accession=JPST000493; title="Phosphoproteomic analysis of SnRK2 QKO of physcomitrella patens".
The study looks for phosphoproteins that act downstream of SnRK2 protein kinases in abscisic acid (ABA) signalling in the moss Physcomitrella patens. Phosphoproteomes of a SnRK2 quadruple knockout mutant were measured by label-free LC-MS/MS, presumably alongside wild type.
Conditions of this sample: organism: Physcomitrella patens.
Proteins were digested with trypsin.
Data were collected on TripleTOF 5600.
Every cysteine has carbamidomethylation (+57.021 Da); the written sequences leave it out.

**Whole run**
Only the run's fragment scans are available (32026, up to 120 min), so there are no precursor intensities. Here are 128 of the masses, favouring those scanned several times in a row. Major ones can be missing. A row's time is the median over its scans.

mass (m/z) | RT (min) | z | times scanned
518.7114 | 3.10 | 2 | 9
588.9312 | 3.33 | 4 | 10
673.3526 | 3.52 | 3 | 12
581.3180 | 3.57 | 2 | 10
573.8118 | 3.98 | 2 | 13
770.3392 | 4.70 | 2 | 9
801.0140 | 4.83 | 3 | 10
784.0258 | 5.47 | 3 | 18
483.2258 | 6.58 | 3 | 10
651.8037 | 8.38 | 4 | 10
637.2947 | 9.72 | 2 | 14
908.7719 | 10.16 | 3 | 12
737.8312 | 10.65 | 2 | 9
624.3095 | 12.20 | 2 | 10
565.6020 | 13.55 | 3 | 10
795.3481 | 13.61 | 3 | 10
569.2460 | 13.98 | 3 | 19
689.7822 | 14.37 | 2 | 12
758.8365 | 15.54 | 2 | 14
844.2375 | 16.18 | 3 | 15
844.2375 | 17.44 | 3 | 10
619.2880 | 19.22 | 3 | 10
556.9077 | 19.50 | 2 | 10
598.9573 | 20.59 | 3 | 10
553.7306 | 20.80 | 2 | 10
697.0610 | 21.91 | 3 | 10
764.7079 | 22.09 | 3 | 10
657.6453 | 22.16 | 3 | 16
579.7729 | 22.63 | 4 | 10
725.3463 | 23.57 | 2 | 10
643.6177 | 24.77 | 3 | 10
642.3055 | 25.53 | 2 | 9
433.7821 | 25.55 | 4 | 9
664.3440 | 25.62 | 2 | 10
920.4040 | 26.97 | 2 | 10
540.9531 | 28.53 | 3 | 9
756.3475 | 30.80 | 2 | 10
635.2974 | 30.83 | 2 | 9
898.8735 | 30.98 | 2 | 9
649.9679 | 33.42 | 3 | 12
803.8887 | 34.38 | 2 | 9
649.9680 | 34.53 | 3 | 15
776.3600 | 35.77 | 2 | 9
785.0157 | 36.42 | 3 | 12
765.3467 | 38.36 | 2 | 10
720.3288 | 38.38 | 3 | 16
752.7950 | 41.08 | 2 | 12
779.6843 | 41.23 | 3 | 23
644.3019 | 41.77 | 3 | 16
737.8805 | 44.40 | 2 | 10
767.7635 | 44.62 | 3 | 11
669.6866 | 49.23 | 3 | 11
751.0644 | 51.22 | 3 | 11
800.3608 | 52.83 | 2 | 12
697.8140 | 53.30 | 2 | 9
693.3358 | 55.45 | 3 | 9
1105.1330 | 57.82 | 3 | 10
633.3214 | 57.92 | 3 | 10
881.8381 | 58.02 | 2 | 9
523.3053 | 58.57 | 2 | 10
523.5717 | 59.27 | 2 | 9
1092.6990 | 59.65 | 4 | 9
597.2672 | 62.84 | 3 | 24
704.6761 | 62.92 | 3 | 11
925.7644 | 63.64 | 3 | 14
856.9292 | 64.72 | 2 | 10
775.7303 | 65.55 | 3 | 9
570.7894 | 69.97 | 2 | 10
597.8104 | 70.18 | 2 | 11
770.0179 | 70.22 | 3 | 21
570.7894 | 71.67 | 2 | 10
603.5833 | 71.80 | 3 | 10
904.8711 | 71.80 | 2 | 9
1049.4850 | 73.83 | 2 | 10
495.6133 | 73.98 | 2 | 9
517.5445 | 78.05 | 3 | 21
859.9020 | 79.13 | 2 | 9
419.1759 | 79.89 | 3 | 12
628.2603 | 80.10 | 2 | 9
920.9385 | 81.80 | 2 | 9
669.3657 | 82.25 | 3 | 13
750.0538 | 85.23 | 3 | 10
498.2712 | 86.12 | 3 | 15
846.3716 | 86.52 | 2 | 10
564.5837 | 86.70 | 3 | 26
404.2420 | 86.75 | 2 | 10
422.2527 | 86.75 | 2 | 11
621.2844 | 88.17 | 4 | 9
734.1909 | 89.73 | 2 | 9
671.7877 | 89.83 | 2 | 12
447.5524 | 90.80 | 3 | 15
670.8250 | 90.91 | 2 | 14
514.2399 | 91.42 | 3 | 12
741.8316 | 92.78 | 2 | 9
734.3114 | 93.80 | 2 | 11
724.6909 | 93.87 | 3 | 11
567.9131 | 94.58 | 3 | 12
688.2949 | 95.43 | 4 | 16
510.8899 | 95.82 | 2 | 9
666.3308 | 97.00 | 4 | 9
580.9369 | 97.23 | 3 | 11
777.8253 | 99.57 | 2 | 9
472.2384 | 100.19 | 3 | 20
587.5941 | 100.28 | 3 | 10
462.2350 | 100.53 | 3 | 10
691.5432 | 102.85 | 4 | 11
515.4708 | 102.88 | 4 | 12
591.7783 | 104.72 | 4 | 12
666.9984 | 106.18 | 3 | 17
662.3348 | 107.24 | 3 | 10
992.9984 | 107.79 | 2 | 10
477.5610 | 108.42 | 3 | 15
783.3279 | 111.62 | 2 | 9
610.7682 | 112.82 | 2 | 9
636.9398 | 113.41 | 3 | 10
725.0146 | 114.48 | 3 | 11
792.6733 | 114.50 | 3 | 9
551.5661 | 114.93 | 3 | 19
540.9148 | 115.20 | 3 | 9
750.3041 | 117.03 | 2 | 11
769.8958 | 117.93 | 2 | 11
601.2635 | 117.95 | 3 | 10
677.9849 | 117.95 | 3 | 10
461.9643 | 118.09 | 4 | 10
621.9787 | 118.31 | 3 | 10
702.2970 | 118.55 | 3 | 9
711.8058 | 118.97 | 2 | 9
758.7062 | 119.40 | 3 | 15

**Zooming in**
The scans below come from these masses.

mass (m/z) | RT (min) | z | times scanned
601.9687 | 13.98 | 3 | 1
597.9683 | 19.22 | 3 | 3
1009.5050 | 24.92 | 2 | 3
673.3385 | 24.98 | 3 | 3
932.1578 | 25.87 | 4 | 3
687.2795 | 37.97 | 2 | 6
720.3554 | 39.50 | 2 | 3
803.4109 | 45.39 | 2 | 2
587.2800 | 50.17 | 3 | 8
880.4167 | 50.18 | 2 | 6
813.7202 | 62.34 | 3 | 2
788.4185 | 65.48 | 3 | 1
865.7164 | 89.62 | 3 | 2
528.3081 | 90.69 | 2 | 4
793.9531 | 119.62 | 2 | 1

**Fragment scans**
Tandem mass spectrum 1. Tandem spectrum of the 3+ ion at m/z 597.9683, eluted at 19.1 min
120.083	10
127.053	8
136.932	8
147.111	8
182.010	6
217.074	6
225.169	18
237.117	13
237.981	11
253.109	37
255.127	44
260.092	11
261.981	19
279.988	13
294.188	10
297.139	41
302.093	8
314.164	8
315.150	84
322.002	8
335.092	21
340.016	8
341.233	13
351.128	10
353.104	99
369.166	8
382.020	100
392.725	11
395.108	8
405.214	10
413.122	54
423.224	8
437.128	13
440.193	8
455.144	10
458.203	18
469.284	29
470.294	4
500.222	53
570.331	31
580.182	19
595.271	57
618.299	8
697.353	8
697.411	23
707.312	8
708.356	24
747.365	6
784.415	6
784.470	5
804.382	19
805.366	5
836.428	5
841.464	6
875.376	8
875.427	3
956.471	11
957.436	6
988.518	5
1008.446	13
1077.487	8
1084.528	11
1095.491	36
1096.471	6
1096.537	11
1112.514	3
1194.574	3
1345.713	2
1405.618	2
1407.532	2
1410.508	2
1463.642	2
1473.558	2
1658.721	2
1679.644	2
Proposed peptides:
1. RLAQEVSGDQLGDEFK (high, 99%)
Marked peaks: 595.271 = y5, 1095.491 = y10, 469.284 = b4, 708.356 = y6, 697.411 = b6, 1008.446 = y9, 341.233 = b3, 956.471 = b9, 392.725 = b7++, 1084.528 = b10, 120.083 = imm(F), 405.214 = y3-H2O, 147.111 = y1, 423.224 = y3, 1077.487 = y10-H2O, 841.464 = b8, 836.428 = y7, 1194.574 = y11

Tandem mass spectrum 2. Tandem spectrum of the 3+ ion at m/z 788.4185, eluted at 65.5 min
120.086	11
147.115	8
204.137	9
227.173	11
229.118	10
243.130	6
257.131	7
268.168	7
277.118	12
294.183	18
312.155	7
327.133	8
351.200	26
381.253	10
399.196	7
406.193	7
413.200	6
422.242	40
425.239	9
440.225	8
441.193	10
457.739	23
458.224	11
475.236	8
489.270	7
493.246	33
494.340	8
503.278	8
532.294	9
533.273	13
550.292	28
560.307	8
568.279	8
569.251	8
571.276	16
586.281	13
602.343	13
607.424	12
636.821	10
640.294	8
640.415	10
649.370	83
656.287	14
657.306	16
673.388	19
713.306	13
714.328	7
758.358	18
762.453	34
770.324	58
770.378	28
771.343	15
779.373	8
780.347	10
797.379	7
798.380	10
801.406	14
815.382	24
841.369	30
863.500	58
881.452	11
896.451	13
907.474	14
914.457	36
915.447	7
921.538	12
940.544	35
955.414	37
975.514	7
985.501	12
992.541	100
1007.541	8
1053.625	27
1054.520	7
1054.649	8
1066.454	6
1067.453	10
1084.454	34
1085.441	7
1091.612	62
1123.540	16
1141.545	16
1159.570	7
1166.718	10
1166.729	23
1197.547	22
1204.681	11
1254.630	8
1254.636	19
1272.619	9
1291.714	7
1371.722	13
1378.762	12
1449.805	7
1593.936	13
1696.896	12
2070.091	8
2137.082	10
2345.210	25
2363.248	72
Proposed peptides:
1. QTDIQATGVASSLVETIVQAGFK (high, 99%)
Marked peaks: 992.541 = y9, 649.370 = y6, 2363.248 = prec, 1091.612 = y10, 863.500 = y8, 422.242 = y4, 914.457 = b9, 762.453 = y7, 550.292 = y5, 351.200 = y3, 815.382 = b8, 294.183 = y2, 758.358 = b7, 1141.545 = b12-H2O, 533.273 = y5-NH3, 1371.722 = b14, 896.451 = b9-H2O, 586.281 = b5, 1696.896 = b17-H2O, 985.501 = b10, 1378.762 = y13, 1204.681 = y11, 458.224 = b4, 441.193 = b4-NH3, 229.118 = internal DI, 1272.619 = b13, 640.294 = b6-NH3, 2070.091 = b21, 147.115 = y1, 568.279 = b5-H2O, 569.251 = b5-NH3, 1254.630 = b13-H2O, 327.133 = b3-H2O, 1291.714 = y12, 1054.520 = b11-H2O, 975.514 = y9-NH3, 797.379 = b8-H2O, 1159.570 = b12, 1449.805 = y14

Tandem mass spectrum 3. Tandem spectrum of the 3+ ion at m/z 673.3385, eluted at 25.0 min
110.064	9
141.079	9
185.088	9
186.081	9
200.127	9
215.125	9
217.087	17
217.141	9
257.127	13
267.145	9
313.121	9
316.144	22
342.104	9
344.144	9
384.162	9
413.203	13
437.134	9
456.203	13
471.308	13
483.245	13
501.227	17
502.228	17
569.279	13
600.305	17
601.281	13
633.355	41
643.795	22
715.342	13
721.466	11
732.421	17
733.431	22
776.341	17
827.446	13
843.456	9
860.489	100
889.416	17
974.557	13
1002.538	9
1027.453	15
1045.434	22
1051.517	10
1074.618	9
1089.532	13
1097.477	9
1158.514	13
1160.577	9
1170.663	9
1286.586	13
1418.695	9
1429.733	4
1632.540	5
Proposed peptides:
1. SEVNAVDDNTLQVGSQTIK (fairly high, 90%)
Marked peaks: 860.489 = y8, 633.355 = y6, 316.144 = b3, 1045.434 = b10, 732.421 = y7, 501.227 = b5, 600.305 = b6, 1158.514 = b11, 1286.586 = b12, 843.456 = y8-NH3, 1074.618 = y10, 1170.663 = y11-H2O, 1418.695 = y13

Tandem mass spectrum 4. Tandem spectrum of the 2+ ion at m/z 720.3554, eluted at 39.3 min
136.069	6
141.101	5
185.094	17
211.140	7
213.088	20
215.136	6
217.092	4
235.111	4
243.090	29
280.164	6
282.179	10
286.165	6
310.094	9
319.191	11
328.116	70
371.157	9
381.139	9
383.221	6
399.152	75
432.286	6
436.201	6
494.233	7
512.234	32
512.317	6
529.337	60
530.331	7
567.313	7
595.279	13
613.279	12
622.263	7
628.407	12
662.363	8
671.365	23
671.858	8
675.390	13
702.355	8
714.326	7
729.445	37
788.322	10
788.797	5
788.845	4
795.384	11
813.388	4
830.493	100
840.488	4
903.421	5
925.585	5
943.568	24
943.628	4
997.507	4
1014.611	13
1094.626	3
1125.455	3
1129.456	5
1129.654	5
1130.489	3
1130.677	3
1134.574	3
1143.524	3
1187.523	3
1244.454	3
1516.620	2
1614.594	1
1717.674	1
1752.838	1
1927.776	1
Proposed peptides:
1. DPDRLS(+79.97)FLLQR (medium, 75%)
Marked peaks: 328.116 = b3, 529.337 = y4, 671.365 = prec-H3PO4++, 213.088 = b2, 185.094 = a2, 1014.611 = y8-H3PO4, 512.317 = y4-NH3, 1129.654 = y9-H3PO4, 813.388 = b7-H3PO4

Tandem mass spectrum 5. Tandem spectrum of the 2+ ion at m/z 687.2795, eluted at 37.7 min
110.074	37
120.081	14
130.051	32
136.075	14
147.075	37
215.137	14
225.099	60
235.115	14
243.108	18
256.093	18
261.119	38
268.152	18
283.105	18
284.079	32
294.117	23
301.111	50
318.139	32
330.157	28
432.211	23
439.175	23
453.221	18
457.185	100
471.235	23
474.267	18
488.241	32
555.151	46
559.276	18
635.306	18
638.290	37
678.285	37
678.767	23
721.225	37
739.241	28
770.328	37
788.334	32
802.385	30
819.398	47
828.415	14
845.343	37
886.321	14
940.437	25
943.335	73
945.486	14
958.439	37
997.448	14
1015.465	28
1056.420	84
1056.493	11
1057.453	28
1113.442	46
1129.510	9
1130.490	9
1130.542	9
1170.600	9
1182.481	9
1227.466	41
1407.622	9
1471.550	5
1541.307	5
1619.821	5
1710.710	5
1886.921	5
Proposed peptides:
1. HSS(+79.97)YPSFGLGNQ (fairly high, 90%)
2. HS(+79.97)SYPSFGLGNQ (very low, 10%)
Marked peaks (first sequence): 457.185 = b4-H3PO4, 1056.420 = b9, 943.335 = b8, 225.099 = b2, 301.111 = y3-NH3, 819.398 = y8, 555.151 = b4, 1113.442 = b10, 1227.466 = b11, 261.119 = y2, 638.290 = prec-H3PO4++, 678.285 = prec-H2O++, 958.439 = b9-H3PO4, 110.074 = imm(H), 147.075 = y1, 721.225 = b6-H2O, 845.343 = b8-H3PO4, 130.051 = y1-NH3, 488.241 = y5, 318.139 = y3, 788.334 = b7-H3PO4, 802.385 = y8-NH3, 739.241 = b6, 1015.465 = b10-H3PO4, 678.767 = prec-NH3++, 294.117 = b3-H3PO4, 243.108 = y2-H2O, 635.306 = y6, 120.081 = imm(F), 136.075 = imm(Y), 886.321 = b7, 1129.510 = b11-H3PO4

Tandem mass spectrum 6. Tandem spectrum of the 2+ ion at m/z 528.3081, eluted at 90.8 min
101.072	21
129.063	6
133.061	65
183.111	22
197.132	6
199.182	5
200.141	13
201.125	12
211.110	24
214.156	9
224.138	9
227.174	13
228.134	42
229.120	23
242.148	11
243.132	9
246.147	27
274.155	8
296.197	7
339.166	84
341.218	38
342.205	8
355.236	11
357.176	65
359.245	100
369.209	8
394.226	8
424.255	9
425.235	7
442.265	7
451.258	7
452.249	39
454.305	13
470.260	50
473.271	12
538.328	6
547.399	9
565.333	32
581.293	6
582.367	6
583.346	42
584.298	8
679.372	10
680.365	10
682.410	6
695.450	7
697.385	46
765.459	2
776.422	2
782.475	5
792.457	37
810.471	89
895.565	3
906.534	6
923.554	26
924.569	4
Proposed peptides:
1. EVQLINIIN (high, 99%)
Marked peaks: 810.471 = b7, 339.166 = b3-H2O, 357.176 = b3, 133.061 = y1, 470.260 = b4, 697.385 = b6, 583.346 = b5, 228.134 = y2-H2O, 452.249 = b4-H2O, 341.218 = y3-H2O, 792.457 = b7-H2O, 565.333 = b5-H2O, 246.147 = y2, 923.554 = b8, 211.110 = b2-H2O, 229.120 = b2, 101.072 = imm(Q), 454.305 = internal VQLI, 227.174 = internal LI, 473.271 = y4, 201.125 = a2, 242.148 = internal QL, 355.236 = internal QLI, 680.365 = b6-NH3, 679.372 = b6-H2O, 214.156 = internal QL-CO, 342.205 = y3-NH3, 442.265 = a4, 682.410 = y6-NH3, 906.534 = b8-NH3, 782.475 = a7, 199.182 = internal LI-CO, 895.565 = a8

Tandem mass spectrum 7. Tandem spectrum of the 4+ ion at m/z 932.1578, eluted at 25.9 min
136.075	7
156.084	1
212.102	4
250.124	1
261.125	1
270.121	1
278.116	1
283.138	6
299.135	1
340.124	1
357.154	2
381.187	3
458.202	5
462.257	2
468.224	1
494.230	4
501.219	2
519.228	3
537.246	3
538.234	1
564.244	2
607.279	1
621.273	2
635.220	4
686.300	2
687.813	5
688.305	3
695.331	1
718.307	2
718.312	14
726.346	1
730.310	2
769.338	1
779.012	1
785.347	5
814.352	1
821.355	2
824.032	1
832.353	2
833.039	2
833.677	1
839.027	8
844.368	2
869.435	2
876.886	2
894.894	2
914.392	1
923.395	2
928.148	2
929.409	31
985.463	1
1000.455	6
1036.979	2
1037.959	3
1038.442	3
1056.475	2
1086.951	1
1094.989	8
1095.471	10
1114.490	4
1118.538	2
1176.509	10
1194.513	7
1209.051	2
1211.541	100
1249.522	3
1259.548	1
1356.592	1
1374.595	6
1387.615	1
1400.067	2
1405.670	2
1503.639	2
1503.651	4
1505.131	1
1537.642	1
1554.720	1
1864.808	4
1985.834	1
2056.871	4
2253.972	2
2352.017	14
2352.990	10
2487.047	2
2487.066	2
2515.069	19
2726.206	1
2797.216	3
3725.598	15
Proposed peptides:
1. TAAHSS(+79.97)PPRGPSYNPSTGGTANYYPNAPNPYTSNH (fairly high, 95%)
Marked peaks: 1211.541 = y11, 929.409 = y8, 2515.069 = b24, 3725.598 = prec, 718.312 = y6, 2352.017 = b23, 1176.509 = b23++, 1094.989 = b22++, 839.027 = b24+++, 136.075 = imm(Y), 1194.513 = y11-NH3, 1374.595 = y12, 1000.455 = y9, 687.813 = y12++, 458.202 = y4, 1114.490 = y10, 635.220 = b6, 212.102 = internal NP, 2056.871 = b21-H2O, 381.187 = b4, 1037.959 = b21++, 537.246 = b6-H3PO4, 1249.522 = b24-NH3++, 2797.216 = b27, 686.300 = b13-H2O++, 844.368 = b16++, 1503.639 = b14, 621.273 = y5, 1209.051 = b24-H3PO4++, 832.353 = y7, 923.395 = b18++, 730.310 = b22+++, 2487.066 = a24, 357.154 = y3, 894.894 = b17++, 1405.670 = b14-H3PO4, 914.392 = b18-H2O++, 538.234 = internal NYYP, 261.125 = internal YP, 270.121 = y2, 468.224 = b5, 769.338 = y13++, 814.352 = y7-H2O, 1985.834 = b20-H2O, 1537.642 = y13, 2726.206 = b26, 278.116 = internal YN, 299.135 = internal NPS, 340.124 = y3-NH3, 1356.592 = y12-H2O

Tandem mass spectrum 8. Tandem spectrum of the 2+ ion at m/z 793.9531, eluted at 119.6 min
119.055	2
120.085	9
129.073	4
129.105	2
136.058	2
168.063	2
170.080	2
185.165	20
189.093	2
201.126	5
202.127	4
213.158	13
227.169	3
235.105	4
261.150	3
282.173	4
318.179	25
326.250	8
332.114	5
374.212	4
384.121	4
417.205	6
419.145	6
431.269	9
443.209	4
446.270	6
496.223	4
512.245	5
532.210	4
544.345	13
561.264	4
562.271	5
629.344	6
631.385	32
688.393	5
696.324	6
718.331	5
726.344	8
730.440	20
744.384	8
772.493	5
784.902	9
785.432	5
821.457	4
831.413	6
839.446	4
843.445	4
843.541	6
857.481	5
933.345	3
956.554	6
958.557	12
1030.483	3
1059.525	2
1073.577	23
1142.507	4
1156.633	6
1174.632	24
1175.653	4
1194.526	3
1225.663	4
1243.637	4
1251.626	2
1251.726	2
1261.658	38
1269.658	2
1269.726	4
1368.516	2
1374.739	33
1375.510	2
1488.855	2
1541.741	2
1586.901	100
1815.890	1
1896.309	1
Proposed peptides:
1. VILSTDDIVSLIGNK (high, 99%)
Marked peaks: 1586.901 = prec, 1261.658 = y12, 1374.739 = y13, 631.385 = y6, 318.179 = y3, 1174.632 = y11, 1073.577 = y10, 185.165 = a2, 730.440 = y7, 544.345 = y5, 213.158 = b2, 958.557 = y9, 431.269 = y4, 744.384 = b7, 326.250 = b3, 629.344 = b6, 843.541 = y8, 1156.633 = b11, 785.432 = prec-NH3++, 1269.726 = b12, 839.446 = b8-H2O, 1243.637 = y12-H2O, 1251.726 = b12-H2O

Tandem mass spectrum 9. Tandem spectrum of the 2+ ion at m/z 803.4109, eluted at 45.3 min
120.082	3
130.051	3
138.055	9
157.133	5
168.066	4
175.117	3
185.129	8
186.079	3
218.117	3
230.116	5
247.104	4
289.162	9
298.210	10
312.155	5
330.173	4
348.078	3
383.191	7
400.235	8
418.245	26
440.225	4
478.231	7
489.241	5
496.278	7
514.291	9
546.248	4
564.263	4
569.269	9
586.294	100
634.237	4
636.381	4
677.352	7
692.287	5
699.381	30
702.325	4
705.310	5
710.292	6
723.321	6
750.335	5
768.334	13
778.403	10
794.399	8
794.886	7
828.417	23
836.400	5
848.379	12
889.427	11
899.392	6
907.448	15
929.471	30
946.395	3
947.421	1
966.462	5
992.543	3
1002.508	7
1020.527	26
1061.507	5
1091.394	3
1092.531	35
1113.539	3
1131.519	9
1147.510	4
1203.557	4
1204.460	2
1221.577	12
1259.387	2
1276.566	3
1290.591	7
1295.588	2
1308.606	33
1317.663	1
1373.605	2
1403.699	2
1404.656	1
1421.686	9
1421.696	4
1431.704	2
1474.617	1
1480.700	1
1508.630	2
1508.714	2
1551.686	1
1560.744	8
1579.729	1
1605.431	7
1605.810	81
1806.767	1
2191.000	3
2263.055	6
Proposed peptides:
1. AILSEYTEIPAENR (high, 99%)
Marked peaks: 586.294 = y5, 1605.810 = prec, 1092.531 = y9, 1308.606 = y11, 929.471 = y8, 699.381 = y6, 1020.527 = b9, 828.417 = y7, 907.448 = b8, 1221.577 = y10, 889.427 = b8-H2O, 778.403 = b7, 298.210 = b3, 289.162 = y2, 569.269 = y5-NH3, 514.291 = b5, 1421.686 = y12, 185.129 = b2, 794.399 = prec-H2O++, 794.886 = prec-NH3++, 1290.591 = y11-H2O, 496.278 = b5-H2O, 1002.508 = b9-H2O, 677.352 = b6, 157.133 = a2, 489.241 = y4, 1203.557 = y10-H2O, 175.117 = y1, 1403.699 = y12-H2O, 1431.704 = b13, 1317.663 = b12, 1404.656 = y12-NH3

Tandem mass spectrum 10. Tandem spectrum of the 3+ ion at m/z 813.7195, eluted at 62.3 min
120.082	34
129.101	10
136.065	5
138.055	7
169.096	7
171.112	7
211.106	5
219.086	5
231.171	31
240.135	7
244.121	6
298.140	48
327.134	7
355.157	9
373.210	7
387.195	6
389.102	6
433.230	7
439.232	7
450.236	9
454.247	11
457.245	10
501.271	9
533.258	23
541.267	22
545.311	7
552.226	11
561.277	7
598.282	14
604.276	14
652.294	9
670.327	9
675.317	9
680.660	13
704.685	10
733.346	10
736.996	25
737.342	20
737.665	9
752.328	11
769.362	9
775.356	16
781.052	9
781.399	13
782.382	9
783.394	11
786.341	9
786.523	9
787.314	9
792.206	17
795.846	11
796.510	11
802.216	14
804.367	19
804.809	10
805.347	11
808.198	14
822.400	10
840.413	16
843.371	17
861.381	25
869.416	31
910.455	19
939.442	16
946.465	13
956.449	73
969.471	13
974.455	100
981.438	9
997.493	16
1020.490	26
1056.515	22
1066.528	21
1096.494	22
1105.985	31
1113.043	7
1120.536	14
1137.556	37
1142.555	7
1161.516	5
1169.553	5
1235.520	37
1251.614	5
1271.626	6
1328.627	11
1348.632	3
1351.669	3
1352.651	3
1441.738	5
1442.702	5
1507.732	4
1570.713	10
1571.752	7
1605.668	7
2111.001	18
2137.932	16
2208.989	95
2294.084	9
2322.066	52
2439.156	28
Proposed peptides:
1. LGTNAM(+15.99)AEGLPAEGLESKGS(+79.97)QAIV (medium, 70%)
2. LGTNAM(+15.99)AEGLPAEGLES(+79.97)KGSQAIV (very low, 25%)
Marked peaks (first sequence): 974.455 = b10, 2208.989 = b22, 956.449 = b10-H2O, 2322.066 = b23, 298.140 = internal PAE, 231.171 = y2, 869.416 = y8, 2439.156 = prec, 1020.490 = b21-H3PO4++, 861.381 = b9, 1096.494 = b22-NH3++, 804.367 = b8, 2111.001 = b22-H3PO4, 843.371 = b9-H2O, 2137.932 = b21, 604.276 = b6, 946.465 = a10, 1328.627 = b14, 457.245 = b5, 733.346 = y14++, 1570.713 = b16, 786.341 = b8-H2O, 981.438 = y9-NH3, 782.382 = y7, 2294.084 = a23, 675.317 = b7, 781.052 = prec-H3PO4+++, 787.314 = b8-NH3, 171.112 = b2, 439.232 = b5-H2O, 169.096 = internal PA, 1142.555 = b12, 1161.516 = b23++

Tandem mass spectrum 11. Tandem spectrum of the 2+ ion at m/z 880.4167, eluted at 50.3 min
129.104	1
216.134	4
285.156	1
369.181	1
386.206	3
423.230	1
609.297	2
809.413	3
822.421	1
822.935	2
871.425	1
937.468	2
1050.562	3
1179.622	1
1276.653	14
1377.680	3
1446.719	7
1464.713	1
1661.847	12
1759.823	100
Proposed peptides:
1. SKS(+79.97)TPELQSLGETFR (medium, 65%)
2. S(+79.97)KSTPELQSLGETFR (very low, 20%)
3. SKST(+79.97)PELQSLGETFR (very low, 15%)
Marked peaks (first sequence): 1759.823 = prec, 1276.653 = y11, 1446.719 = y13-H3PO4, 216.134 = b2, 809.413 = y7, 1377.680 = y12, 386.206 = b4-H3PO4, 1050.562 = y9, 937.468 = y8, 609.297 = y5, 871.425 = prec-H2O++, 1179.622 = y10, 285.156 = b3-H3PO4, 423.230 = y3

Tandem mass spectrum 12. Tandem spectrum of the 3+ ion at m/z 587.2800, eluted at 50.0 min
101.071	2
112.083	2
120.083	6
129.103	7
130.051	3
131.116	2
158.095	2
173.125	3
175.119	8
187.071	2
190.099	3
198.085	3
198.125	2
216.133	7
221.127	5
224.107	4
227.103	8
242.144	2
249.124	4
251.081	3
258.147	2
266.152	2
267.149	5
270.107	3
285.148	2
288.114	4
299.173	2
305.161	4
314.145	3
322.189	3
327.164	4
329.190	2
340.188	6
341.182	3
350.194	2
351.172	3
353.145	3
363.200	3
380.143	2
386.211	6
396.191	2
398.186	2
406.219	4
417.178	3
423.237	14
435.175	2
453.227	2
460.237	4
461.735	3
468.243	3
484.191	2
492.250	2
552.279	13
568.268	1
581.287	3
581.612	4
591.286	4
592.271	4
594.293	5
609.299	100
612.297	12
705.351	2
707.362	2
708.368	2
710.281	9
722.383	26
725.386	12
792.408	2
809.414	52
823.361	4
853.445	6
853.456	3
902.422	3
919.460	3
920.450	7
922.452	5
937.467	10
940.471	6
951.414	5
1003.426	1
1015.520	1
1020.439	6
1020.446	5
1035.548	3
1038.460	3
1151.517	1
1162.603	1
Proposed peptides:
1. SKST(+79.97)PELQSLGETFR (low, 55%)
2. SKS(+79.97)TPELQSLGETFR (very low, 35%)
Marked peaks (first sequence): 609.299 = y5, 809.414 = y7, 722.383 = y6, 423.237 = y3, 552.279 = y4, 725.386 = b7-H3PO4, 612.297 = b6-H3PO4, 937.467 = y8, 710.281 = b6, 227.103 = internal PE, 175.119 = y1, 920.450 = y8-NH3, 216.133 = b2, 1020.439 = b9-H2O, 940.471 = b9-H3PO4, 120.083 = imm(F), 340.188 = internal PEL, 853.445 = b8-H3PO4, 221.127 = internal TF-CO, 951.414 = b8, 305.161 = y2-NH3, 823.361 = b7, 460.237 = y8-H2O++, 592.271 = y5-NH3, 249.124 = internal TF, 591.286 = y5-H2O, 581.612 = prec-NH3+++, 919.460 = y8-H2O, 468.243 = internal PELQ, 322.189 = y2, 363.200 = b7-H3PO4++, 581.287 = prec-H2O+++, 1038.460 = b9, 101.071 = imm(Q), 187.071 = internal GE, 158.095 = y1-NH3, 198.125 = b2-H2O, 705.351 = y6-NH3, 1151.517 = b10

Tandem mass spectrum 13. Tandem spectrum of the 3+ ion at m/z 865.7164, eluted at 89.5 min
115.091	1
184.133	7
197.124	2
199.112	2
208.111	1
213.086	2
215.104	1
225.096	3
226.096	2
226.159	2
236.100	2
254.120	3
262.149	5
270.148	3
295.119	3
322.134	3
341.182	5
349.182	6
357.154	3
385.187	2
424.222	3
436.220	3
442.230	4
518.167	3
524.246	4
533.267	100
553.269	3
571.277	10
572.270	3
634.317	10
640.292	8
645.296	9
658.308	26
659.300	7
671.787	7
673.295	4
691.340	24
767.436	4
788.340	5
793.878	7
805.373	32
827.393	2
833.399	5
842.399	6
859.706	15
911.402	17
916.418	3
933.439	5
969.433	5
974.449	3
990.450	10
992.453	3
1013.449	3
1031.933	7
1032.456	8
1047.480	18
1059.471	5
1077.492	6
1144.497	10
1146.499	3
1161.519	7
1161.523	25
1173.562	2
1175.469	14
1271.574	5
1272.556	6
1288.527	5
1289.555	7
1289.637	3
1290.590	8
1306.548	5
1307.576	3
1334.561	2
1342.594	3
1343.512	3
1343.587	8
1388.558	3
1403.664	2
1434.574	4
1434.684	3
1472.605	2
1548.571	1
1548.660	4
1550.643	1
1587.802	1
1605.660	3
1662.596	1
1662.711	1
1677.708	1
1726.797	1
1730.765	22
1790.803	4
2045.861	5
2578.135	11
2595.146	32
Proposed peptides:
1. TPAATESPSS(+79.97)PSLQNGGQNGTPSSSR (fairly high, 90%)
2. TPAATESPS(+79.97)SPSLQNGGQNGTPSSSR (very low, 10%)
Marked peaks (first sequence): 533.267 = y5, 2595.146 = prec, 805.373 = y8, 658.308 = b7, 1161.523 = y12, 691.340 = y7, 1047.480 = y11, 911.402 = b10-H3PO4, 859.706 = prec-H2O+++, 1175.469 = b12-H2O, 634.317 = y6, 571.277 = b6, 990.450 = y10, 1144.497 = y12-NH3, 645.296 = y13++, 640.292 = b7-H2O, 793.878 = y16++, 1272.556 = y13-NH3, 842.399 = b9, 349.182 = y3, 2045.861 = b21-NH3, 262.149 = y2, 969.433 = y19++, 1271.574 = y13-H2O, 341.182 = b4, 933.439 = y9, 1288.527 = b13-H2O, 1306.548 = b13, 788.340 = y8-NH3, 524.246 = y11++, 442.230 = b5, 1548.660 = b15, 270.148 = b3, 436.220 = y4, 553.269 = b6-H2O, 572.270 = y12-H2O++, 916.418 = y9-NH3, 357.154 = internal QNGG, 424.222 = b5-H2O, 1605.660 = b16, 199.112 = b2, 1662.711 = b17

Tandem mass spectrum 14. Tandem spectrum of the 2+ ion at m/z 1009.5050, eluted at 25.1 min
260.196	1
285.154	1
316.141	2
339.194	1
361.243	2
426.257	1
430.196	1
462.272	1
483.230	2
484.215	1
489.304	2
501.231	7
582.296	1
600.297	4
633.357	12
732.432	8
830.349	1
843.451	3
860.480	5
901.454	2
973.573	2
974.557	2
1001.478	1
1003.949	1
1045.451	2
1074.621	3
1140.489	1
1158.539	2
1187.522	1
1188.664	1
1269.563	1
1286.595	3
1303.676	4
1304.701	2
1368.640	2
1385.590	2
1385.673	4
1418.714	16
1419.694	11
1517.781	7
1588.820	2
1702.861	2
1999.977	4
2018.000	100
The same neutral mass as scan 3, in a different charge state and at about the same time. The peaks in common include that scan's b10, b11, b12, y6, y7, y8, y10 and y13.
Proposed peptides:
1. SEVNAVDDNTLQVGSQTIK (high, 99%)
Marked peaks: 2018.000 = prec, 1418.714 = y13, 633.357 = y6, 732.432 = y7, 1517.781 = y14, 501.231 = b5, 860.480 = y8, 1303.676 = y12, 1385.673 = b13, 600.297 = b6, 1286.595 = b12, 843.451 = y8-NH3, 1074.621 = y10, 973.573 = y9, 1588.820 = y15, 1368.640 = b13-NH3, 361.243 = y3, 1702.861 = y16, 1158.539 = b11, 1045.451 = b10, 489.304 = y4, 901.454 = y17++, 260.196 = y2, 430.196 = b4, 1269.563 = b12-NH3, 830.349 = b8, 1188.664 = y11, 285.154 = internal VNA, 582.296 = b6-H2O

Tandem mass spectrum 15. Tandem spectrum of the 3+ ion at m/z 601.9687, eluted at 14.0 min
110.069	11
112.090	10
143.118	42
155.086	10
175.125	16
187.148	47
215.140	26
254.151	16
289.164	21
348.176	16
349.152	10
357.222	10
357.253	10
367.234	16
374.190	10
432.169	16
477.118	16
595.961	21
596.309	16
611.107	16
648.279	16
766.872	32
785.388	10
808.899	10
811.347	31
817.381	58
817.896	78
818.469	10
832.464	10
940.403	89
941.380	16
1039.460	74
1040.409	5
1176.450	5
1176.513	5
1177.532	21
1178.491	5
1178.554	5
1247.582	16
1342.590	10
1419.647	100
Proposed peptides:
1. GITIATAHVEYETENR (high, 99%)
Marked peaks: 1419.647 = y12, 940.403 = y7, 1039.460 = y8, 817.381 = y14++, 143.118 = a2, 766.872 = y13++, 811.347 = y6, 215.140 = internal IT, 289.164 = y2, 595.961 = prec-H2O+++, 254.151 = b3-H2O, 367.234 = b4-H2O, 1247.582 = y10, 110.069 = imm(H), 1176.513 = y9

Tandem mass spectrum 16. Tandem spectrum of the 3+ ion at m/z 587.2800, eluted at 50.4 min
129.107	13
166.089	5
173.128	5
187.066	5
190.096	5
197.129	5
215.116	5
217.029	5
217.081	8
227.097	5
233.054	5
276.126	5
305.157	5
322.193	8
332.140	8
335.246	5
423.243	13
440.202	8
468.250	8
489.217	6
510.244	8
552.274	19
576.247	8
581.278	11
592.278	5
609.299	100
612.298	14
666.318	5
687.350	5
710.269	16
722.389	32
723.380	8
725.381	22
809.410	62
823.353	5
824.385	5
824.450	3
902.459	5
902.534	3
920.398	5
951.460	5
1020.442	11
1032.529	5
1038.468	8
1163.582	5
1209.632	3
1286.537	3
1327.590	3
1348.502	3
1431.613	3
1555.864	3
Proposed peptides:
1. SKST(+79.97)PELQSLGETFR (low, 50%)
2. SKS(+79.97)TPELQSLGETFR (very low, 30%)
3. S(+79.97)KSTPELQSLGETFR (very low, 15%)
Marked peaks (first sequence): 609.299 = y5, 809.410 = y7, 722.389 = y6, 725.381 = b7-H3PO4, 552.274 = y4, 710.269 = b6, 612.298 = b6-H3PO4, 423.243 = y3, 581.278 = prec-H2O+++, 1020.442 = b9-H2O, 322.193 = y2, 468.250 = internal PELQ, 1038.468 = b9, 823.353 = b7, 305.157 = y5++, 592.278 = y5-NH3, 1032.529 = y9-H2O

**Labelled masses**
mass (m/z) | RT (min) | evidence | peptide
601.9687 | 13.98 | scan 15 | GITIATAHVEYETENR
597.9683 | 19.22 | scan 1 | RLAQEVSGDQLGDEFK
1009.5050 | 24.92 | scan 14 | SEVNAVDDNTLQVGSQTIK
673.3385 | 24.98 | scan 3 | SEVNAVDDNTLQVGSQTIK
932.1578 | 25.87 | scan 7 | TAAHSS(+79.97)PPRGPSYNPSTGGTANYYPNAPNPYTSNH
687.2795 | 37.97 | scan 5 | HSS(+79.97)YPSFGLGNQ (site uncertain)
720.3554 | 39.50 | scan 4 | DPDRLS(+79.97)FLLQR (uncertain)
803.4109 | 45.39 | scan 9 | AILSEYTEIPAENR
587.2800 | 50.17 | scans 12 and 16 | SKST(+79.97)PELQSLGETFR (site uncertain)
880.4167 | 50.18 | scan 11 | SKS(+79.97)TPELQSLGETFR (site uncertain)
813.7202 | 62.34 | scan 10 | LGTNAM(+15.99)AEGLPAEGLESKGS(+79.97)QAIV (site uncertain)
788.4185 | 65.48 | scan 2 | QTDIQATGVASSLVETIVQAGFK
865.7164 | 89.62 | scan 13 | TPAATESPSS(+79.97)PSLQNGGQNGTPSSSR (site uncertain)
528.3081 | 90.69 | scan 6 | EVQLINIIN
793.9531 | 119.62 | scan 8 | VILSTDDIVSLIGNK